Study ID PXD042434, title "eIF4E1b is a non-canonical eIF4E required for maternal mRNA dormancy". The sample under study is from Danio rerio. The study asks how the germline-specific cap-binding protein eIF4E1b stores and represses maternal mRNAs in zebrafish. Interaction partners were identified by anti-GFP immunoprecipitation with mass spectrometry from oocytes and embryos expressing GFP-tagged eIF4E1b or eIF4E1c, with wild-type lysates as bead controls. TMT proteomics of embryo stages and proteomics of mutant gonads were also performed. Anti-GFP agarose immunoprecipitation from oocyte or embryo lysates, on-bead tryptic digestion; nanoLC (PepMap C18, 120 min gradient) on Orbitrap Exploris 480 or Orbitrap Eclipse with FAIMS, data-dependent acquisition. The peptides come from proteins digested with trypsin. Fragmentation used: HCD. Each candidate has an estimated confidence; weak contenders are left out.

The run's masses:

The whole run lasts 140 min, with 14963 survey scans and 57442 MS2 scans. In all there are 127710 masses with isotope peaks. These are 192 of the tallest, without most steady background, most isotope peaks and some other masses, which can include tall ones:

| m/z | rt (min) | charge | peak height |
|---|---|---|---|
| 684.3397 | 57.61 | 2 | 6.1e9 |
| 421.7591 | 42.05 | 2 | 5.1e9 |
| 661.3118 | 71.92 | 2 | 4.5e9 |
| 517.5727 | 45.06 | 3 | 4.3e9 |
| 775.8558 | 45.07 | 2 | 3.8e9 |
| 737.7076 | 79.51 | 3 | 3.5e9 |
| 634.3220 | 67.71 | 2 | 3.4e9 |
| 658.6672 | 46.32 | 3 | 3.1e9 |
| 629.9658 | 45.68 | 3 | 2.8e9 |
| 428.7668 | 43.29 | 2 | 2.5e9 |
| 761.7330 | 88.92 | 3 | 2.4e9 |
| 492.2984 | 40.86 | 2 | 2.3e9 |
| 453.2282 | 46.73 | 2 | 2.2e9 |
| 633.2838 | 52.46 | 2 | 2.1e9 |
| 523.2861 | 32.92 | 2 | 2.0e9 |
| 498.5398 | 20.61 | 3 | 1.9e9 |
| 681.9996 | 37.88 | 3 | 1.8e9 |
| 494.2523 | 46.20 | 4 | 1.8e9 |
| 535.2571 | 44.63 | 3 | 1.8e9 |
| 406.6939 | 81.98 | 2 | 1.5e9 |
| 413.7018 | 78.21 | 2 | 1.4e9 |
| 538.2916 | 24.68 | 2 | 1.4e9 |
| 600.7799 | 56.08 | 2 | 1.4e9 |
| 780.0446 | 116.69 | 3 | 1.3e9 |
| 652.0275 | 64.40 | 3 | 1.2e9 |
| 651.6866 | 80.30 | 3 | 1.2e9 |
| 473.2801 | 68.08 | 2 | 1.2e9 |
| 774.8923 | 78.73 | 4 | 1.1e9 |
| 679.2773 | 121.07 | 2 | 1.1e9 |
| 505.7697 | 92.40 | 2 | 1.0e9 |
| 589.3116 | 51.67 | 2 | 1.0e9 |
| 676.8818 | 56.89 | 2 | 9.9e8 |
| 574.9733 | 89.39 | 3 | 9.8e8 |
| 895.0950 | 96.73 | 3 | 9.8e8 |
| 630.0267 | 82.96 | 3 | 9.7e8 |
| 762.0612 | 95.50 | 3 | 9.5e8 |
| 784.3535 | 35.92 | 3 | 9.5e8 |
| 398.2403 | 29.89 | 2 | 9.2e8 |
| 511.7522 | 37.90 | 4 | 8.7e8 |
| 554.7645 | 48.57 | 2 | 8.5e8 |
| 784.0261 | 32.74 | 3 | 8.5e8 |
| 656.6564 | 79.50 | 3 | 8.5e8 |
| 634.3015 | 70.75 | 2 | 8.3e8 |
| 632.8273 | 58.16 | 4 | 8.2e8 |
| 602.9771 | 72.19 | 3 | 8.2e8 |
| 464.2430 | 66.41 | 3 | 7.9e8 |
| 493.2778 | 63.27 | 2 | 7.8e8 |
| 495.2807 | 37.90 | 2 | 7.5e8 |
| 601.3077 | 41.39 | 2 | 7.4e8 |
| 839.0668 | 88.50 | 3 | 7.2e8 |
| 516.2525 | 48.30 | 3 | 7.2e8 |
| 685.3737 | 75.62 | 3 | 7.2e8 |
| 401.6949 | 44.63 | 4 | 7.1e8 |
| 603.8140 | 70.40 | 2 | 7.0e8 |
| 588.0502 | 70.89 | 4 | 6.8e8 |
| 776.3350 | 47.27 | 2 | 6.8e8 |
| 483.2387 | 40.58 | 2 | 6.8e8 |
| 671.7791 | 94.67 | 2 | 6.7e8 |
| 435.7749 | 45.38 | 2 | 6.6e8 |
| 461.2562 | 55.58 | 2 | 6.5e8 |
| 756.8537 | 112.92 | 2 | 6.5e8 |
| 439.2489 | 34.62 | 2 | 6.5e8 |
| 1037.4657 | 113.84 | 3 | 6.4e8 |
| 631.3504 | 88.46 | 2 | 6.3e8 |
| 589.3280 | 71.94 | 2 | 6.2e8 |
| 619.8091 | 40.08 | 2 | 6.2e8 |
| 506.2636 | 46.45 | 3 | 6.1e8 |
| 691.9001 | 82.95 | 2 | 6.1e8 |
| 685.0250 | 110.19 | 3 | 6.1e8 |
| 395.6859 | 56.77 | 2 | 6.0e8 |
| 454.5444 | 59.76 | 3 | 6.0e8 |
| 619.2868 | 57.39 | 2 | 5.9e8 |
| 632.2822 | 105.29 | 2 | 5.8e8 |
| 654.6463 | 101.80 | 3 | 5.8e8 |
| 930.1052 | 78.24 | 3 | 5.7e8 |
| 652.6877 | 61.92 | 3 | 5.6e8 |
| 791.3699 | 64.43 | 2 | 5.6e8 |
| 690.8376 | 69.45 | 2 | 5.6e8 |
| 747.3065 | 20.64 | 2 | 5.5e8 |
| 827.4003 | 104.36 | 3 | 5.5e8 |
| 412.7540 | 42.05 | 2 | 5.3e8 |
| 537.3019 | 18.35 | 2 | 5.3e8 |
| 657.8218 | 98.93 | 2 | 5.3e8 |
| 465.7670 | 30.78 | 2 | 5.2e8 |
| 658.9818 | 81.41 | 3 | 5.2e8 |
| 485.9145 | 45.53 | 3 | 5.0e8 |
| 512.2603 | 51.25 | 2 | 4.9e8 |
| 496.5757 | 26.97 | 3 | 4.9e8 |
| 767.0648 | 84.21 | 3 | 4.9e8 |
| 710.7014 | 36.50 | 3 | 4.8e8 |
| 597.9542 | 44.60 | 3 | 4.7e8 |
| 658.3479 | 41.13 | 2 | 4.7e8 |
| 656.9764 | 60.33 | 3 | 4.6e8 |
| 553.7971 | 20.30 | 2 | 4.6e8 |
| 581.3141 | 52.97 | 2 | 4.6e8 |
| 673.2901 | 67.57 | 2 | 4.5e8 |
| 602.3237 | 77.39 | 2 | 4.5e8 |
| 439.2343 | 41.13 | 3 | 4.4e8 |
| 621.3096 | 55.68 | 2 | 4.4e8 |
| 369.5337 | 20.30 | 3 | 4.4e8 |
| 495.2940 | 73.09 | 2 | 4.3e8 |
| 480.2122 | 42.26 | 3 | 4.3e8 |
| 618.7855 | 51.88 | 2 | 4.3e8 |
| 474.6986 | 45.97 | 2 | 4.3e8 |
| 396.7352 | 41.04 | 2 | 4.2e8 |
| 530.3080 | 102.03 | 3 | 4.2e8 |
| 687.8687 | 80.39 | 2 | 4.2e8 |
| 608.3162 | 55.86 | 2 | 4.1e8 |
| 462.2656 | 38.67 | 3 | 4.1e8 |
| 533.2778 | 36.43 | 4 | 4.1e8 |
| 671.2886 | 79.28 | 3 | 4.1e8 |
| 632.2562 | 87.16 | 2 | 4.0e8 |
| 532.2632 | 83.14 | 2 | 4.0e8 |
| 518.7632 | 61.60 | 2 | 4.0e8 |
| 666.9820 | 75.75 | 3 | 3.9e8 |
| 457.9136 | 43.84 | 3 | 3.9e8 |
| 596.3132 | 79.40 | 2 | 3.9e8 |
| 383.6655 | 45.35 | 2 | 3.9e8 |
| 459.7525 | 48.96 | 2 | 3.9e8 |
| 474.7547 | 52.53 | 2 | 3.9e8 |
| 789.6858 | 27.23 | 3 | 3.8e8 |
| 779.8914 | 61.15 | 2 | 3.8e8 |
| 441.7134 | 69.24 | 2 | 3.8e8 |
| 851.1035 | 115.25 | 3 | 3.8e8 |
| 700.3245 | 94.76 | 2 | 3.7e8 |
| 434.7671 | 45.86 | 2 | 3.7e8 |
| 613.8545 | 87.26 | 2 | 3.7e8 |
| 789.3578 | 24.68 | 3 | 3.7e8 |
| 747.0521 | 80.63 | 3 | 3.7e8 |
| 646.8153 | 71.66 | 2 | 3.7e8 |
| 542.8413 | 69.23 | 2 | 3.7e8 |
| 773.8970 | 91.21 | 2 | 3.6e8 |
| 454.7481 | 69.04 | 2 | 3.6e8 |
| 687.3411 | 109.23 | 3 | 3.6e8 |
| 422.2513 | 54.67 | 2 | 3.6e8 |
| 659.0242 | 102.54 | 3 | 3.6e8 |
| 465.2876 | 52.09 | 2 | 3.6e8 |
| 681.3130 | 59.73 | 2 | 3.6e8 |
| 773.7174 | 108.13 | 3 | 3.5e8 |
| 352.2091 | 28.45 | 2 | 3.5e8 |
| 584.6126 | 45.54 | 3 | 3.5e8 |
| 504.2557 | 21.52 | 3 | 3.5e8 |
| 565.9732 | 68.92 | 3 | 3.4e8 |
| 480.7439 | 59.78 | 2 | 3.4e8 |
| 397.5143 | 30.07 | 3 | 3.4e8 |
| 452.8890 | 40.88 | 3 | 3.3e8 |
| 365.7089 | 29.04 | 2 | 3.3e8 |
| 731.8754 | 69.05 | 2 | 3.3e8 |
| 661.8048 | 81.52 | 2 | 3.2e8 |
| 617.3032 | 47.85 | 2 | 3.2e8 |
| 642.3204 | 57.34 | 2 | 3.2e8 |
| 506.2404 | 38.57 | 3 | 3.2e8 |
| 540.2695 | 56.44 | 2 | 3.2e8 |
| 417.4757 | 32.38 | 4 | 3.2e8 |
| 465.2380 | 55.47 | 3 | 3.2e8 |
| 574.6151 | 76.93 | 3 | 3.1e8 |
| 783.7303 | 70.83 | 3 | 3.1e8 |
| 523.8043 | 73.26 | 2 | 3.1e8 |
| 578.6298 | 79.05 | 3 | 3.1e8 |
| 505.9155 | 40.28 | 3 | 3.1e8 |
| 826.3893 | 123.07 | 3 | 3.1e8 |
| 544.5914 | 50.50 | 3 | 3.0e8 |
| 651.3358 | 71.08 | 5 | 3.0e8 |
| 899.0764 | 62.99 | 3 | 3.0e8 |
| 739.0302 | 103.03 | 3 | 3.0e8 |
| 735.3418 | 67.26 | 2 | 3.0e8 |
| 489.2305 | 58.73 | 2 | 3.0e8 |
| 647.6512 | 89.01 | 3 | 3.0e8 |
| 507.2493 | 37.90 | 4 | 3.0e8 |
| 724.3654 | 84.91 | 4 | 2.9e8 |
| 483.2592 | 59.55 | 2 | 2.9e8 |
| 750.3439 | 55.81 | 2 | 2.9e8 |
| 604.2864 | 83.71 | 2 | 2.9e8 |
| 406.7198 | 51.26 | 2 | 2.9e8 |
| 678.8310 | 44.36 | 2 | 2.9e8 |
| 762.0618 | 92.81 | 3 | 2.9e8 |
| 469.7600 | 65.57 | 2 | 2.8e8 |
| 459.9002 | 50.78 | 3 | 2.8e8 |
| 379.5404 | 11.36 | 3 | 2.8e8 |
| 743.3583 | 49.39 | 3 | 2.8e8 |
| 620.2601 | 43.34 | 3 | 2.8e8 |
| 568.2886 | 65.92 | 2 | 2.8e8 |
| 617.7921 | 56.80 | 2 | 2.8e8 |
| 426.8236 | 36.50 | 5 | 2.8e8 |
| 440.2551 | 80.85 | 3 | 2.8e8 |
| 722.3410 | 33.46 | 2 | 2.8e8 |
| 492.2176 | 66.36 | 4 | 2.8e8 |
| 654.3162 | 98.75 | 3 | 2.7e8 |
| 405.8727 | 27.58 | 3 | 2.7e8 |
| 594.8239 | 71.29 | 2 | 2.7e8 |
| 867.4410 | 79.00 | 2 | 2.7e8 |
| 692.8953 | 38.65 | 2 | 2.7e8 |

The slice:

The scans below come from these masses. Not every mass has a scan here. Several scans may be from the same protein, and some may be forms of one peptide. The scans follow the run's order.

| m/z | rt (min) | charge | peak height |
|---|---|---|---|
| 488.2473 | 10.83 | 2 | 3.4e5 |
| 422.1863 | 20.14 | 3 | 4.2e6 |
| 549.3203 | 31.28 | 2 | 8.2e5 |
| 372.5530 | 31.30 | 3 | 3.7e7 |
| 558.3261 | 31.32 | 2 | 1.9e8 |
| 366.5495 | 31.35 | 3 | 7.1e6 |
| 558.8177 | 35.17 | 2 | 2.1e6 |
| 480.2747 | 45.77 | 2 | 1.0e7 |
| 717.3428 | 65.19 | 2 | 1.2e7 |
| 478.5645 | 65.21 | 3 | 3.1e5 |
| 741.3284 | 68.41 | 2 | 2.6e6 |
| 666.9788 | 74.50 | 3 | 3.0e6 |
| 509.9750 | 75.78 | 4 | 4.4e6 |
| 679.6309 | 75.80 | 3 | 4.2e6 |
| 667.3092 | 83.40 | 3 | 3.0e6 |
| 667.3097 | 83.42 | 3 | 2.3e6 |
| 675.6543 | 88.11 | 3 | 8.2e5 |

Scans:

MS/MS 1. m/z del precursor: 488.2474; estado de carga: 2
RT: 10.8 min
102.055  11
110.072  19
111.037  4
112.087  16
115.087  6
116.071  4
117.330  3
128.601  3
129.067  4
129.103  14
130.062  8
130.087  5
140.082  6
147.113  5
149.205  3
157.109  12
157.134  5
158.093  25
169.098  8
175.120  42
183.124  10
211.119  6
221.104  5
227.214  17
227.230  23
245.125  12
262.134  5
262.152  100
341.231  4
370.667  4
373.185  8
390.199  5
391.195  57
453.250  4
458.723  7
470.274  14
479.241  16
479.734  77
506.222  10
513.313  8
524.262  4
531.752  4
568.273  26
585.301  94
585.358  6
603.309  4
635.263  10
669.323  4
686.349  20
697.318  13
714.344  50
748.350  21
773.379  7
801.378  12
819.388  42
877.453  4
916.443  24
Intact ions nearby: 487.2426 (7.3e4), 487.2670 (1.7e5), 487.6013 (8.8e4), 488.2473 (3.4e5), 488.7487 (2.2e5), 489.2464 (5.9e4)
Fragment assignments: 175.120 -> y1, 262.152 -> y2, 391.195 -> y3, 506.222 -> y4, 635.263 -> y5, 748.350 -> y6, 819.388 -> y7, 341.231 -> b3, 470.274 -> b4, 585.301 -> b5, 714.344 -> b6, 801.378 -> b7, 157.109 -> y1-H2O, 158.093 -> y1-NH3, 245.125 -> y2-NH3, 373.185 -> y3-H2O, 211.119 -> b2-NH3, 453.250 -> b4-NH3, 568.273 -> b5-NH3, 697.318 -> b6-NH3, 686.349 -> a6, 773.379 -> a7, 479.241 -> precursor-H2O²⁺, 479.734 -> precursor-NH3²⁺, 102.055 -> immonium E, 112.087 -> immonium R-NH3
Sequence: RAIEDESR [99%]

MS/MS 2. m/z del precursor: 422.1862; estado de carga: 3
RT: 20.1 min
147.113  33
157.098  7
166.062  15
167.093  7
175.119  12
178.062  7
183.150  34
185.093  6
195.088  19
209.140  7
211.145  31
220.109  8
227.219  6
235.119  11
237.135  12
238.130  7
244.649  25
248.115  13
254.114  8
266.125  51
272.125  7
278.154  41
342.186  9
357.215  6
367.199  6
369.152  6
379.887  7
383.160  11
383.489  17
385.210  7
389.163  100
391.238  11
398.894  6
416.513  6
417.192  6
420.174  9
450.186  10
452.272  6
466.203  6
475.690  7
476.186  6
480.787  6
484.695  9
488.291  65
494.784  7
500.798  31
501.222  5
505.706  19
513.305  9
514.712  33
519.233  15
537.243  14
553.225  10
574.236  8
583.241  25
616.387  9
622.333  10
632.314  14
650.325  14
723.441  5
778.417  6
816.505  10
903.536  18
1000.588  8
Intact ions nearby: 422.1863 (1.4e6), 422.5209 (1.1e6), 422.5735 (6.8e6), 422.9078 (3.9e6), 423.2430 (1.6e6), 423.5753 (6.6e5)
Fragment assignments: nothing assigned
Sequence: no confident match

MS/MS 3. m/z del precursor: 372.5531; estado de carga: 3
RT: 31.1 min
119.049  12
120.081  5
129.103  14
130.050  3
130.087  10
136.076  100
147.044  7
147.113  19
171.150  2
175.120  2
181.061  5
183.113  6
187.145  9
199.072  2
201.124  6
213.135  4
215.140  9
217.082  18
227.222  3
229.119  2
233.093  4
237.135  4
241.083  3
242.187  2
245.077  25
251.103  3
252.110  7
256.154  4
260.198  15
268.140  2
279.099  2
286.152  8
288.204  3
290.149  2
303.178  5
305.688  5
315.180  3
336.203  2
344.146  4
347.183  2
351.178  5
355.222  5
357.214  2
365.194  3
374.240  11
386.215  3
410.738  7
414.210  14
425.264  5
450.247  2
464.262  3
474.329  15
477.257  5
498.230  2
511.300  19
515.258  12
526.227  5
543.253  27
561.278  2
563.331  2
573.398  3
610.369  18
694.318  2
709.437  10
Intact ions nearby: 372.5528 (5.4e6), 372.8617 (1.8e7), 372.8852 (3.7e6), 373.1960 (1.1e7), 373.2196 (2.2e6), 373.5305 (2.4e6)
Fragment assignments: 147.113 -> y1, 260.198 -> y2, 187.145 -> y3²⁺, 474.329 -> y4, 573.398 -> y5, 286.152 -> b2, 414.210 -> b3, 543.253 -> b4, 129.103 -> y1-H2O, 130.087 -> y1-NH3, 242.187 -> y2-H2O, 268.140 -> b2-H2O, 526.227 -> b4-NH3, 386.215 -> a3, 515.258 -> a4
Sequence: REQEVTLLK [99%]
Likely also present: YDEVVHNLK (3+), giving 279.099 -> b2, 374.240 -> y3, 511.300 -> y4, 610.369 -> y5, 709.437 -> y6

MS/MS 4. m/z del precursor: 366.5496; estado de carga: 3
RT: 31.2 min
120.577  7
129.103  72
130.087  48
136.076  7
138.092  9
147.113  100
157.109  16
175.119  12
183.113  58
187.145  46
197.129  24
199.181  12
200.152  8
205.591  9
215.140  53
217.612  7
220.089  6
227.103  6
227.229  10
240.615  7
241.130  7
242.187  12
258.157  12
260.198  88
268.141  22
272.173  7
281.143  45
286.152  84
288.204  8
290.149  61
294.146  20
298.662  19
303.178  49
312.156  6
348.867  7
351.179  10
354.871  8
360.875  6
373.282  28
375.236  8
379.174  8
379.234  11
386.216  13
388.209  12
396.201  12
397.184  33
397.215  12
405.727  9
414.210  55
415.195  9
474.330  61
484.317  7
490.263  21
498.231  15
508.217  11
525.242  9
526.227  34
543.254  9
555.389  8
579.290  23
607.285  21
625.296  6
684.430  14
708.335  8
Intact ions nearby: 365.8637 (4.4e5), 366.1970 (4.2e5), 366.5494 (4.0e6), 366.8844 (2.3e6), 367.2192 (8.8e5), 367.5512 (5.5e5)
Relative to scan 3, this peptide measures about 18.01 Da lighter. Shared peaks include that scan's b2, b3, y1, y2, y3²⁺ and y4. Moved by the same mass: that scan's b4 to 525.242.
Fragment assignments: 147.113 -> y1, 260.198 -> y2, 373.282 -> y3, 187.145 -> y3²⁺, 474.330 -> y4, 684.430 -> y6, 286.152 -> b2, 414.210 -> b3, 525.242 -> b4, 129.103 -> y1-H2O, 130.087 -> y1-NH3, 242.187 -> y2-H2O, 555.389 -> y5-H2O, 268.141 -> b2-H2O, 396.201 -> b3-H2O, 397.184 -> b3-NH3, 508.217 -> b4-NH3, 607.285 -> b5-NH3, 708.335 -> b6-NH3, 258.157 -> a2, 386.216 -> a3, 360.875 -> precursor-NH3³⁺, 197.129 -> TL-H2O internal, 215.140 -> TL internal, 294.146 -> E(-18.01)VT-H2O internal, 312.156 -> E(-18.01)VT internal
Sequence: REQE(-18.01)VTLLK [60%]; REQEVT(-18.01)LLK [10%]; RE(-18.01)QEVTLLK [10%]

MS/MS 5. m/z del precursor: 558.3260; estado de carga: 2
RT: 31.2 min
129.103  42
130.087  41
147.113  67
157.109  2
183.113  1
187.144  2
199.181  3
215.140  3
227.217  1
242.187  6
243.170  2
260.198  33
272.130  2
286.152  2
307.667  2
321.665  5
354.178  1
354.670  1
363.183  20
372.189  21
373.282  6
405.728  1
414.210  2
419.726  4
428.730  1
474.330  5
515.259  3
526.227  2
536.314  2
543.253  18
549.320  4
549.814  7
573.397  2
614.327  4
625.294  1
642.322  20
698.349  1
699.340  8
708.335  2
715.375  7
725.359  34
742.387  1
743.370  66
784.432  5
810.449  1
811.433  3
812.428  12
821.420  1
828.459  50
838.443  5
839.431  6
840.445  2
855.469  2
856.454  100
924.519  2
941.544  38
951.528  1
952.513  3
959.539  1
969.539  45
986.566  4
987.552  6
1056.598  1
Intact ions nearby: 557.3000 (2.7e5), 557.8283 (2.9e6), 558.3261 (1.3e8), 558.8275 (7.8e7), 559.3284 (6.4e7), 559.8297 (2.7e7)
Same neutral mass as scan 3, at another charge and at about the same time. Shared peaks include scan 3's b2, b3, b4, y1, y2, y4 and y5.
Fragment assignments: 147.113 -> y1, 260.198 -> y2, 373.282 -> y3, 474.330 -> y4, 573.397 -> y5, 959.539 -> y8, 286.152 -> b2, 414.210 -> b3, 543.253 -> b4, 272.130 -> b4²⁺, 642.322 -> b5, 321.665 -> b5²⁺, 743.370 -> b6, 372.189 -> b6²⁺, 856.454 -> b7, 428.730 -> b7²⁺, 969.539 -> b8, 129.103 -> y1-H2O, 130.087 -> y1-NH3, 242.187 -> y2-H2O, 243.170 -> y2-NH3, 526.227 -> b4-NH3, 625.294 -> b5-NH3, 725.359 -> b6-H2O, 363.183 -> b6-H2O²⁺, 838.443 -> b7-H2O, 839.431 -> b7-NH3, 419.726 -> b7-H2O²⁺, 951.528 -> b8-H2O, 952.513 -> b8-NH3, 515.259 -> a4, 614.327 -> a5, 715.375 -> a6, 828.459 -> a7, 941.544 -> a8, 549.320 -> precursor-H2O²⁺, 549.814 -> precursor-NH3²⁺, 187.144 -> TL-CO internal, 215.140 -> TL internal
Sequence: REQEVTLLK [99%]

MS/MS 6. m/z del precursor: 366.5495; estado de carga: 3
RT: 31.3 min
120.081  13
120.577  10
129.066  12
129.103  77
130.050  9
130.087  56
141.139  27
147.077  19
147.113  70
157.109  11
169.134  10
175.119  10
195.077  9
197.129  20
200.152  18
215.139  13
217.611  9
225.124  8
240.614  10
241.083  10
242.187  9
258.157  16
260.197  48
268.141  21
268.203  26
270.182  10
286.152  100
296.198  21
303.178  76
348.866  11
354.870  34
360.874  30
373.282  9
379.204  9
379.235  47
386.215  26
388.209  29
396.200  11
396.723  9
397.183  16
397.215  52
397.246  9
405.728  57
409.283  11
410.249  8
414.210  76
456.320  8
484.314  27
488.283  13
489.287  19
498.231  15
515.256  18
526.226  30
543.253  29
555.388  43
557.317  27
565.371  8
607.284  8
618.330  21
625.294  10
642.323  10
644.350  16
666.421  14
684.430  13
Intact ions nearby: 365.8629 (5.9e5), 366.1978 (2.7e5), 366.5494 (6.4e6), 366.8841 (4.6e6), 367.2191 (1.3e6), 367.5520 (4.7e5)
Compared with scan 5, this peptide measures about 18.01 Da lighter. The peaks in common include scan 5's b2, b3, b4, b5, y1, y2 and y3. Moved by the same mass: scan 5's y4 to 456.320, y5 to 555.388.
Fragment assignments: 147.113 -> y1, 260.197 -> y2, 373.282 -> y3, 456.320 -> y4, 555.388 -> y5, 684.430 -> y6, 286.152 -> b2, 414.210 -> b3, 543.253 -> b4, 642.323 -> b5, 129.103 -> y1-H2O, 130.087 -> y1-NH3, 242.187 -> y2-H2O, 666.421 -> y6-H2O, 268.141 -> b2-H2O, 396.200 -> b3-H2O, 397.183 -> b3-NH3, 526.226 -> b4-NH3, 625.294 -> b5-NH3, 258.157 -> a2, 386.215 -> a3, 515.256 -> a4, 360.874 -> precursor-NH3³⁺, 169.134 -> T(-18.01)L-CO internal, 197.129 -> T(-18.01)L internal, 296.198 -> VT(-18.01)L internal, 409.283 -> VT(-18.01)LL internal
Sequence: REQEVT(-18.01)LLK [90%]

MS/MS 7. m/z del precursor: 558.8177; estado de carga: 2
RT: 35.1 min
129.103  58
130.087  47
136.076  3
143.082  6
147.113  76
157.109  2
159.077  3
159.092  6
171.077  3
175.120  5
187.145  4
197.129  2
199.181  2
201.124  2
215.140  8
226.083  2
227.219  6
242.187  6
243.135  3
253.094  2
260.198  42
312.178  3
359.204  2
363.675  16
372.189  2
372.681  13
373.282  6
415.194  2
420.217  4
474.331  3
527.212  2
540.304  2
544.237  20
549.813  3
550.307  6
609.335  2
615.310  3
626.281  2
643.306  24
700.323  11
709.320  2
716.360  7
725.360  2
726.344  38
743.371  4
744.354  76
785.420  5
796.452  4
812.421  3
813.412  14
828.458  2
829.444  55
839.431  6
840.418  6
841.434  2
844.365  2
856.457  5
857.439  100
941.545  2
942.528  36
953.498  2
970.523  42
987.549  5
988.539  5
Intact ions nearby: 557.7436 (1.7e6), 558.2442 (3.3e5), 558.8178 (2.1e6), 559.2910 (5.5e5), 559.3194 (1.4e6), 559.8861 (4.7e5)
Compared with scan 3, this peptide measures about 0.98 Da heavier. Recurring here: scan 3's y1, y2 and y4. Shifted by that mass: that scan's b3 to 415.194, b4 to 544.237.
Fragment assignments: 147.113 -> y1, 260.198 -> y2, 373.282 -> y3, 474.331 -> y4, 415.194 -> b3, 544.237 -> b4, 643.306 -> b5, 744.354 -> b6, 372.681 -> b6²⁺, 857.439 -> b7, 970.523 -> b8, 129.103 -> y1-H2O, 130.087 -> y1-NH3, 242.187 -> y2-H2O, 527.212 -> b4-NH3, 626.281 -> b5-NH3, 726.344 -> b6-H2O, 363.675 -> b6-H2O²⁺, 839.431 -> b7-H2O, 840.418 -> b7-NH3, 420.217 -> b7-H2O²⁺, 953.498 -> b8-NH3, 615.310 -> a5, 716.360 -> a6, 829.444 -> a7, 942.528 -> a8, 549.813 -> precursor-H2O²⁺, 550.307 -> precursor-NH3²⁺, 187.145 -> TL-CO internal, 197.129 -> TL-H2O internal, 201.124 -> VT internal, 215.140 -> TL internal
Sequence: REQ(+0.98)EVTLLK [95%]

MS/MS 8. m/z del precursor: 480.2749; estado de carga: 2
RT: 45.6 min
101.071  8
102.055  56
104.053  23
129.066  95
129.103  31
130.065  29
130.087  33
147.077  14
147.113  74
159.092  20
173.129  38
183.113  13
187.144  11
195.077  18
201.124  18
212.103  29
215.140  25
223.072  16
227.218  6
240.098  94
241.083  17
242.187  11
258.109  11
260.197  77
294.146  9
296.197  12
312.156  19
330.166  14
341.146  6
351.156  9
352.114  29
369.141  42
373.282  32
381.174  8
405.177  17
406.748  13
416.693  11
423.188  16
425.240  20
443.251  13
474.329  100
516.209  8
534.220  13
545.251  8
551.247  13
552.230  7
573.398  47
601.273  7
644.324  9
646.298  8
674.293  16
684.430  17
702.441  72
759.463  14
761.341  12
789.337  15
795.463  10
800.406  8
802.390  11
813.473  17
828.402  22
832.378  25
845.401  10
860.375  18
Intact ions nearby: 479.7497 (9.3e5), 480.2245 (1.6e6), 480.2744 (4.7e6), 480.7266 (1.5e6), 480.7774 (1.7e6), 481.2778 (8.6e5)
Against scan 5, the neutral mass is about 156.10 Da lighter. The peaks in common include scan 5's y1, y2, y3, y4 and y5. Shifted by that mass: scan 5's b3 to 258.109 (b2 here).
Fragment assignments: 147.113 -> y1, 260.197 -> y2, 373.282 -> y3, 474.329 -> y4, 573.398 -> y5, 702.441 -> y6, 258.109 -> b2, 129.103 -> y1-H2O, 130.087 -> y1-NH3, 242.187 -> y2-H2O, 684.430 -> y6-H2O, 813.473 -> y7-NH3, 406.748 -> y7-H2O²⁺, 240.098 -> b2-H2O, 241.083 -> b2-NH3, 369.141 -> b3-H2O, 102.055 -> a1, 173.129 -> VT-CO internal, 183.113 -> VT-H2O internal, 187.144 -> TL-CO internal, 201.124 -> VT internal, 215.140 -> TL internal, 312.156 -> EVT-H2O internal, 330.166 -> EVT internal, 443.251 -> EVTL internal, 101.071 -> immonium Q
Sequence: EQEVTLLK [99%]

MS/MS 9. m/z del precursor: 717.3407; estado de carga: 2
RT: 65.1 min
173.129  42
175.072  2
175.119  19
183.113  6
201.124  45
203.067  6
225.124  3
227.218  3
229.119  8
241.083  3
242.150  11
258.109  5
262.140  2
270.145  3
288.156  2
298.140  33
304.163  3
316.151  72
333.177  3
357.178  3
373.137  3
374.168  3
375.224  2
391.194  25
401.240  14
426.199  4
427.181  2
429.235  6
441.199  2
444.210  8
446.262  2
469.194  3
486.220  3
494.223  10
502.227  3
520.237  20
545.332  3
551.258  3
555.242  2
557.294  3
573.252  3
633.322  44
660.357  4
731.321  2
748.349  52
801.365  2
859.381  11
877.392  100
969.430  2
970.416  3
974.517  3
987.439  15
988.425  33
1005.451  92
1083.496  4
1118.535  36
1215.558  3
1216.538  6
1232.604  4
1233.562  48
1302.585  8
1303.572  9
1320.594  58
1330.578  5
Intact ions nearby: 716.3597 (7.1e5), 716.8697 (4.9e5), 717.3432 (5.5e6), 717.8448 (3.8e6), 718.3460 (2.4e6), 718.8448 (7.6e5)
Fragment assignments: 175.119 -> y1, 304.163 -> y2, 391.194 -> y3, 520.237 -> y4, 633.322 -> y5, 748.349 -> y6, 877.392 -> y7, 1005.451 -> y8, 1118.535 -> y9, 1233.562 -> y10, 1320.594 -> y11, 201.124 -> b2, 316.151 -> b3, 429.235 -> b4, 557.294 -> b5, 801.365 -> b7, 374.168 -> y3-NH3, 502.227 -> y4-H2O, 731.321 -> y6-NH3, 859.381 -> y7-H2O, 987.439 -> y8-H2O, 988.425 -> y8-NH3, 494.223 -> y8-H2O²⁺, 551.258 -> y9-NH3²⁺, 1215.558 -> y10-H2O, 1216.538 -> y10-NH3, 1302.585 -> y11-H2O, 1303.572 -> y11-NH3, 183.113 -> b2-H2O, 298.140 -> b3-H2O, 173.129 -> a2, 288.156 -> a3, 401.240 -> a4, 175.072 -> SD-CO internal, 203.067 -> SD internal, 229.119 -> DL internal, 242.150 -> LQ internal, 258.109 -> QE internal, 357.178 -> DLQ internal, 373.137 -> QED internal, 444.210 -> SDLQ internal, 486.220 -> DLQE internal
Sequence: ISDLQEDLESER [99%]

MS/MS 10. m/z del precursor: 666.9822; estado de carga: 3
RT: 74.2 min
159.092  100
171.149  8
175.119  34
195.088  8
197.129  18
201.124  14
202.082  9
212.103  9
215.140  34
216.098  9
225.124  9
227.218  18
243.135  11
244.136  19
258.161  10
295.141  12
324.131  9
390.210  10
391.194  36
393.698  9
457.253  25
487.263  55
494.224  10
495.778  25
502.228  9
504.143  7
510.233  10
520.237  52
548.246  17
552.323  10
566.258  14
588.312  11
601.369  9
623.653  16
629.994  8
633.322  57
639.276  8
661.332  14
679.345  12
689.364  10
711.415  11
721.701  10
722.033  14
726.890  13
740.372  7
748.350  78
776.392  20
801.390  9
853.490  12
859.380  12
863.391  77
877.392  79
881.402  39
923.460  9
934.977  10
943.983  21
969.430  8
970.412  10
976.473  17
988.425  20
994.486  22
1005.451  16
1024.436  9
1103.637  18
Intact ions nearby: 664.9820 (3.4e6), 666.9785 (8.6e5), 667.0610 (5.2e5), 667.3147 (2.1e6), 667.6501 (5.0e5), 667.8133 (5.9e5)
Compared with scan 9, the neutral mass is about 565.26 Da heavier. The peaks in common include scan 9's y1, y3, y4, y5, y6, y7 and y8. Shifted by that mass: scan 9's b3 to 881.402 (b8 here), b4 to 994.486 (b9 here).
Fragment assignments: 175.119 -> y1, 391.194 -> y3, 520.237 -> y4, 633.322 -> y5, 748.350 -> y6, 877.392 -> y7, 1005.451 -> y8, 243.135 -> b2, 566.258 -> b5, 679.345 -> b6, 881.402 -> b8, 994.486 -> b9, 502.228 -> y4-H2O, 859.380 -> y7-H2O, 988.425 -> y8-NH3, 494.224 -> y8-H2O²⁺, 225.124 -> b2-H2O, 548.246 -> b5-H2O, 661.332 -> b6-H2O, 863.391 -> b8-H2O, 976.473 -> b9-H2O, 215.140 -> a2, 195.088 -> GH internal, 201.124 -> IS internal, 324.131 -> EGH internal
Sequence: ELEGHISDLQEDLESER [99%]

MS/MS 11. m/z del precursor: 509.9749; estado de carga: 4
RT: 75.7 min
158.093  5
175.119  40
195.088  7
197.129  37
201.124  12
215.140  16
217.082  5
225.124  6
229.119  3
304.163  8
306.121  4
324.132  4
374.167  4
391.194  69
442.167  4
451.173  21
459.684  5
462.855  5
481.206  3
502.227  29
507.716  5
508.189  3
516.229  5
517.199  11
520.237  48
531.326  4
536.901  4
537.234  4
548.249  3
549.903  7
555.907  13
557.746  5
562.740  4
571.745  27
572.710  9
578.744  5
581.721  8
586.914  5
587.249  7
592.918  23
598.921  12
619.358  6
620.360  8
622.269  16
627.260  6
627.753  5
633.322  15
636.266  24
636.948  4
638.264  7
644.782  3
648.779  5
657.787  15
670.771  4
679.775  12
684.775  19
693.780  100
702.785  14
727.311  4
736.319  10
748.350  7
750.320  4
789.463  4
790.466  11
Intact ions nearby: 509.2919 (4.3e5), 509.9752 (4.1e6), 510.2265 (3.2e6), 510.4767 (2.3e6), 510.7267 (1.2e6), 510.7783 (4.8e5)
Compared with scan 10, this peptide measures about 37.95 Da heavier. The peaks in common include that scan's y1, y3, y4, y5 and y6.
Fragment assignments: 175.119 -> y1, 304.163 -> y2, 391.194 -> y3, 520.237 -> y4, 633.322 -> y5, 748.350 -> y6, 679.775 -> y11²⁺, 736.319 -> y12²⁺, 536.901 -> y13³⁺, 555.907 -> y14³⁺, 598.921 -> y15³⁺, 702.785 -> b12²⁺, 158.093 -> y1-NH3, 374.167 -> y3-NH3, 502.227 -> y4-H2O, 627.260 -> y10-H2O²⁺, 670.771 -> y11-H2O²⁺, 727.311 -> y12-H2O²⁺, 225.124 -> b2-H2O, 548.249 -> b5-H2O, 451.173 -> b8-H2O²⁺, 507.716 -> b9-H2O²⁺, 571.745 -> b10-H2O²⁺, 693.780 -> b12-H2O²⁺, 750.320 -> b13-H2O²⁺, 215.140 -> a2, 195.088 -> GH internal, 201.124 -> IS internal, 217.082 -> ES internal, 229.119 -> DL internal, 306.121 -> EGH-H2O internal, 324.132 -> EGH internal, 537.234 -> y13³⁺ iso1
Sequence: ELEGHISDLQEDLESER and a calcium ion in place of two protons (+37.947 Da), position not fixed by the fragments [90%]

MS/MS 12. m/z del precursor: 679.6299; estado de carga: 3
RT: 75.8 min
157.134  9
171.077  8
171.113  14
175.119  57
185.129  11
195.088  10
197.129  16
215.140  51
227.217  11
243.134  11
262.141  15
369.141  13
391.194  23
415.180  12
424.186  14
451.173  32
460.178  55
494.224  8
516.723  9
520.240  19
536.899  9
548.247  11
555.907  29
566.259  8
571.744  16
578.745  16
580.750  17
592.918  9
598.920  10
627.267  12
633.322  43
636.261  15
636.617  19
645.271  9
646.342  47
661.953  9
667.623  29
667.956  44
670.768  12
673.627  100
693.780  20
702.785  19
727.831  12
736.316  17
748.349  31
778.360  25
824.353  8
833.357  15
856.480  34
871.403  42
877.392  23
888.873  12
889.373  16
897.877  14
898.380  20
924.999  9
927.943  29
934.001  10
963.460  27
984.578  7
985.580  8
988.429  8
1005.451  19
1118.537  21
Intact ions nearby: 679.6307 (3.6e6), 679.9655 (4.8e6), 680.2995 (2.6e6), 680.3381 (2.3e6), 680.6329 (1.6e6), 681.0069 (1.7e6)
The same neutral mass as scan 11, in a different charge state and at about the same time. The peaks in common include scan 11's y1, y3, y4, y5, y6, y12²⁺, y14³⁺ and y15³⁺.
Fragment assignments: 175.119 -> y1, 391.194 -> y3, 520.240 -> y4, 633.322 -> y5, 748.349 -> y6, 877.392 -> y7, 1005.451 -> y8, 1118.537 -> y9, 636.261 -> y10²⁺, 736.316 -> y12²⁺, 833.357 -> y14²⁺, 555.907 -> y14³⁺, 897.877 -> y15²⁺, 598.920 -> y15³⁺, 636.617 -> y16³⁺, 243.134 -> b2, 566.259 -> b5, 460.178 -> b8²⁺, 516.723 -> b9²⁺, 580.750 -> b10²⁺, 645.271 -> b11²⁺, 702.785 -> b12²⁺, 988.429 -> y8-NH3, 494.224 -> y8-H2O²⁺, 670.768 -> y11-H2O²⁺, 824.353 -> y14-H2O²⁺, 888.873 -> y15-H2O²⁺, 889.373 -> y15-NH3²⁺, 548.247 -> b5-H2O, 451.173 -> b8-H2O²⁺, 571.744 -> b10-H2O²⁺, 693.780 -> b12-H2O²⁺, 215.140 -> a2, 673.627 -> precursor-H2O³⁺, 195.088 -> GH internal, 898.380 -> y15²⁺ iso1
Sequence: ELEGHISDLQEDLESER with a calcium ion in place of two protons (+37.947 Da); the site is not settled [90%]

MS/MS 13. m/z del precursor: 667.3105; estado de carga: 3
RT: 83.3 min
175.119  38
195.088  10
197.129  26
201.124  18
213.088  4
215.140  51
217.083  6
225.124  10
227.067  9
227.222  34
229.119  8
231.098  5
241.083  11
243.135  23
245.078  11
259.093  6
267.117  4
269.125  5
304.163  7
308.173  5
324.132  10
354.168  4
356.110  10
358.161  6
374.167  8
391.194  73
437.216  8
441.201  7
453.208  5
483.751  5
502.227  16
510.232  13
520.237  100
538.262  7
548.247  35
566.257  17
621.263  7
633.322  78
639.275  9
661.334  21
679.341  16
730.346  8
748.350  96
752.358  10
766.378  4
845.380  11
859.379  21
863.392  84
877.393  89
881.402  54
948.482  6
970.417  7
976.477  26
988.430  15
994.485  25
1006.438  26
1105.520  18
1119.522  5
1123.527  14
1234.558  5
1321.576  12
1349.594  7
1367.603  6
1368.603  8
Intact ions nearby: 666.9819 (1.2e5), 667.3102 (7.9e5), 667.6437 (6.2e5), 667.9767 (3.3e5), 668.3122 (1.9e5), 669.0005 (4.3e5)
Compared with scan 10, the neutral mass is about 0.98 Da heavier. The peaks in common include that scan's b8, b9, y1, y3, y4, y5, y6 and y7. Shifted by that mass: that scan's y8 to 1006.438.
Fragment assignments: 175.119 -> y1, 304.163 -> y2, 391.194 -> y3, 520.237 -> y4, 633.322 -> y5, 748.350 -> y6, 877.393 -> y7, 1006.438 -> y8, 1119.522 -> y9, 1234.558 -> y10, 1321.576 -> y11, 243.135 -> b2, 566.257 -> b5, 679.341 -> b6, 766.378 -> b7, 881.402 -> b8, 441.201 -> b8²⁺, 994.485 -> b9, 1123.527 -> b10, 1367.603 -> b12, 374.167 -> y3-NH3, 502.227 -> y4-H2O, 730.346 -> y6-H2O, 859.379 -> y7-H2O, 988.430 -> y8-H2O, 225.124 -> b2-H2O, 354.168 -> b3-H2O, 548.247 -> b5-H2O, 661.334 -> b6-H2O, 863.392 -> b8-H2O, 976.477 -> b9-H2O, 1105.520 -> b10-H2O, 1349.594 -> b12-H2O, 215.140 -> a2, 538.262 -> a5, 195.088 -> GH internal, 201.124 -> IS internal, 217.083 -> ES internal, 227.067 -> ED-H2O internal, 229.119 -> DL internal, 231.098 -> Q(+0.98)E-CO internal, 241.083 -> Q(+0.98)E-H2O internal, 245.078 -> ED internal, 259.093 -> Q(+0.98)E internal, 308.173 -> GHI internal, 324.132 -> EGH internal, 358.161 -> DLQ(+0.98) internal, 437.216 -> LEGH internal, 453.208 -> HISD internal, 1368.603 -> b12 iso1
Sequence: ELEGHISDLQ(+0.98)EDLESER [99%]

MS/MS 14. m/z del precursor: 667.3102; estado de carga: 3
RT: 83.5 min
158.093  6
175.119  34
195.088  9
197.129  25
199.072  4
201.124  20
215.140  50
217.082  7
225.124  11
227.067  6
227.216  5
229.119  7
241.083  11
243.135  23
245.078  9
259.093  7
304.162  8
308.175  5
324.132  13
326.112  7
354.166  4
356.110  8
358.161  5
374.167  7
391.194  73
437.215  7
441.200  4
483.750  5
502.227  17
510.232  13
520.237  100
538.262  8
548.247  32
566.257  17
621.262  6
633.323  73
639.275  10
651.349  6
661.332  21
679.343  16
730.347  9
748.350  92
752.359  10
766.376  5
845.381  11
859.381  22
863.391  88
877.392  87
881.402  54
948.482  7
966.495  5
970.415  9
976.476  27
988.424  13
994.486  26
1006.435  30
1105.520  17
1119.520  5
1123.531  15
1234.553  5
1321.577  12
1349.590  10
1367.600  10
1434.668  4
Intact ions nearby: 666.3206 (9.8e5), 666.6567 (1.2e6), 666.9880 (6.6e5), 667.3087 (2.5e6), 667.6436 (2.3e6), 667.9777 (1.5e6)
Same precursor as scan 13 and at about the same time. The peaks in common include scan 13's y4, y5, y6, y7, y8, y9, y10 and y11.
Fragment assignments: 175.119 -> y1, 304.162 -> y2, 391.194 -> y3, 520.237 -> y4, 633.323 -> y5, 748.350 -> y6, 877.392 -> y7, 1006.435 -> y8, 1119.520 -> y9, 1234.553 -> y10, 1321.577 -> y11, 1434.668 -> y12, 243.135 -> b2, 566.257 -> b5, 679.343 -> b6, 766.376 -> b7, 881.402 -> b8, 441.200 -> b8²⁺, 994.486 -> b9, 1123.531 -> b10, 1367.600 -> b12, 158.093 -> y1-NH3, 374.167 -> y3-NH3, 502.227 -> y4-H2O, 859.381 -> y7-H2O, 988.424 -> y8-H2O, 225.124 -> b2-H2O, 354.166 -> b3-H2O, 548.247 -> b5-H2O, 661.332 -> b6-H2O, 863.391 -> b8-H2O, 976.476 -> b9-H2O, 1105.520 -> b10-H2O, 1349.590 -> b12-H2O, 215.140 -> a2, 538.262 -> a5, 651.349 -> a6, 966.495 -> a9, 195.088 -> GH internal, 199.072 -> ES-H2O internal, 201.124 -> IS internal, 217.082 -> ES internal, 227.067 -> ED-H2O internal, 229.119 -> DL internal, 241.083 -> Q(+0.98)E-H2O internal, 245.078 -> ED internal, 259.093 -> Q(+0.98)E internal, 308.175 -> GHI internal, 324.132 -> EGH internal, 358.161 -> DLQ(+0.98) internal, 437.215 -> LEGH internal
Sequence: ELEGHISDLQ(+0.98)EDLESER [99%]

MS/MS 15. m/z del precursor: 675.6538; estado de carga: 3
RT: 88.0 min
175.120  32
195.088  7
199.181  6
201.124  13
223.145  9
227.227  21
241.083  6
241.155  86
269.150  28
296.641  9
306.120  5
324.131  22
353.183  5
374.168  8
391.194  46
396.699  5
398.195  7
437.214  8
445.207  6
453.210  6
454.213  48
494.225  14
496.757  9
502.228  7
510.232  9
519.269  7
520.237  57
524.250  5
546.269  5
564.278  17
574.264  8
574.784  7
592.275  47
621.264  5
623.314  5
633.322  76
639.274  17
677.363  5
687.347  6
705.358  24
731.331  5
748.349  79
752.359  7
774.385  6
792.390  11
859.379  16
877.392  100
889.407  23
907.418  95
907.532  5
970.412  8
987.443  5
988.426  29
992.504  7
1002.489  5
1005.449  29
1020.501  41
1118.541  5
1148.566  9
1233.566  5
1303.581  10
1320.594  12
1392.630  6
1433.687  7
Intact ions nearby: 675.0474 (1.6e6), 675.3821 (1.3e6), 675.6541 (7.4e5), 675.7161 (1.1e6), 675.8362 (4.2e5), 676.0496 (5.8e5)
Relative to scan 10, this peptide measures about 26.01 Da heavier. Shared peaks include that scan's y1, y3, y4, y5, y6, y7 and y8. Shifted by that mass: scan 10's b2 to 269.150, b5 to 592.275, b6 to 705.358, b8 to 907.418, b9 to 1020.501.
Fragment assignments: 175.120 -> y1, 391.194 -> y3, 520.237 -> y4, 633.322 -> y5, 748.349 -> y6, 877.392 -> y7, 1005.449 -> y8, 1118.541 -> y9, 1233.566 -> y10, 1320.594 -> y11, 1433.687 -> y12, 269.150 -> b2, 398.195 -> b3, 592.275 -> b5, 296.641 -> b5²⁺, 705.358 -> b6, 353.183 -> b6²⁺, 792.390 -> b7, 396.699 -> b7²⁺, 907.418 -> b8, 454.213 -> b8²⁺, 1020.501 -> b9, 1148.566 -> b10, 574.784 -> b10²⁺, 1392.630 -> b12, 374.168 -> y3-NH3, 502.228 -> y4-H2O, 859.379 -> y7-H2O, 987.443 -> y8-H2O, 988.426 -> y8-NH3, 494.225 -> y8-H2O²⁺, 574.264 -> b5-H2O, 687.347 -> b6-H2O, 774.385 -> b7-H2O, 889.407 -> b8-H2O, 445.207 -> b8-H2O²⁺, 1002.489 -> b9-H2O, 241.155 -> a2, 564.278 -> a5, 677.363 -> a6, 992.504 -> a9, 195.088 -> GH internal, 201.124 -> IS internal, 306.120 -> EGH-H2O internal, 324.131 -> EGH internal, 437.214 -> LEGH internal, 453.210 -> HISD internal
Sequence: (+26.02)-ELEGHISDLQEDLESER [75%]

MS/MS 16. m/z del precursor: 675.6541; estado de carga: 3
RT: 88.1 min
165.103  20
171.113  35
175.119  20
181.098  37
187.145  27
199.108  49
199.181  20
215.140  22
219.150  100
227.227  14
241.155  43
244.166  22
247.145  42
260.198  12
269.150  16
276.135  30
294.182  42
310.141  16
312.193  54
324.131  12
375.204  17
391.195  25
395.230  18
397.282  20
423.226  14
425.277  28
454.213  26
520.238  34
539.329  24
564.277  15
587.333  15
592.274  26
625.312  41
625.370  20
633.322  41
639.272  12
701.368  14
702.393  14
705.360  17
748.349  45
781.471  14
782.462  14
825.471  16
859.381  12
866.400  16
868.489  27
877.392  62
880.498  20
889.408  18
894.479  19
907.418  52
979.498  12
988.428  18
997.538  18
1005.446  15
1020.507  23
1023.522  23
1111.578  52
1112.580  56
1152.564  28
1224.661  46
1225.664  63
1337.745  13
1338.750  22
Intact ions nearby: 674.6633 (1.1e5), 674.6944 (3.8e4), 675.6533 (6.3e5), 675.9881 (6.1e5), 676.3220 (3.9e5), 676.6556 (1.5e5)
Against scan 10, this peptide measures about 26.02 Da heavier. Recurring here: scan 10's y1, y3, y4, y5, y6, y7 and y8. Moved by the same mass: that scan's b2 to 269.150, b5 to 592.274, b6 to 705.360, b8 to 907.418, b9 to 1020.507.
Fragment assignments: 175.119 -> y1, 391.195 -> y3, 520.238 -> y4, 633.322 -> y5, 748.349 -> y6, 877.392 -> y7, 1005.446 -> y8, 269.150 -> b2, 592.274 -> b5, 705.360 -> b6, 907.418 -> b8, 454.213 -> b8²⁺, 1020.507 -> b9, 859.381 -> y7-H2O, 988.428 -> y8-NH3, 889.408 -> b8-H2O, 241.155 -> a2, 564.277 -> a5, 324.131 -> EGH internal
Sequence: (+26.02)-ELEGHISDLQEDLESER [75%]

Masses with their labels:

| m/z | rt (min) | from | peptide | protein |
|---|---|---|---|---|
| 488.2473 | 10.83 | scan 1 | RAIEDESR | myh11a |
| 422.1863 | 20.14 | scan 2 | no label | - |
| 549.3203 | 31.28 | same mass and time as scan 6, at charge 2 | REQEVT(-18.01)LLK | myh11a |
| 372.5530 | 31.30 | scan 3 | REQEVTLLK | myh11a |
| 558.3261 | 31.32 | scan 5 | REQEVTLLK | myh11a |
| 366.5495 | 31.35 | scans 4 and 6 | REQEVT(-18.01)LLK | myh11a |
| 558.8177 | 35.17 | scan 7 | REQ(+0.98)EVTLLK | myh11a |
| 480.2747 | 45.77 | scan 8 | EQEVTLLK | myh11a |
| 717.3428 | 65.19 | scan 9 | ISDLQEDLESER | myh11a |
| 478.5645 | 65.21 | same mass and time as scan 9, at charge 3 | ISDLQEDLESER | myh11a |
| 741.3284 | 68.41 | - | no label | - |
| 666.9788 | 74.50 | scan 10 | ELEGHISDLQEDLESER | myh11a |
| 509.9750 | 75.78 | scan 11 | ELEGHISDLQEDLESER plus a calcium ion in place of two protons (+37.947 Da), site not determined | myh11a |
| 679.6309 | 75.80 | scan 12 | ELEGHISDLQEDLESER with a calcium ion in place of two protons (+37.947 Da); the site is not settled | myh11a |
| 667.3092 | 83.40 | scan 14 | ELEGHISDLQ(+0.98)EDLESER | myh11a |
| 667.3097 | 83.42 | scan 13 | ELEGHISDLQ(+0.98)EDLESER | myh11a |
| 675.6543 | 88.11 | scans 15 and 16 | (+26.02)-ELEGHISDLQEDLESER (uncertain) | myh11a, if the peptide is right |

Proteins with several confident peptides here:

- Scans 1, 3, 5, 6, 7, 8, 9, 10, 11, 12, 13 and 14: 5 peptides of Myosin-11a isoform X1 (myh11a, A0A8M9QFE6). These scans cover residues 1122-1138 and 1179-1195 of its 1983 residues. Scans 4, 15 and 16 may belong here too.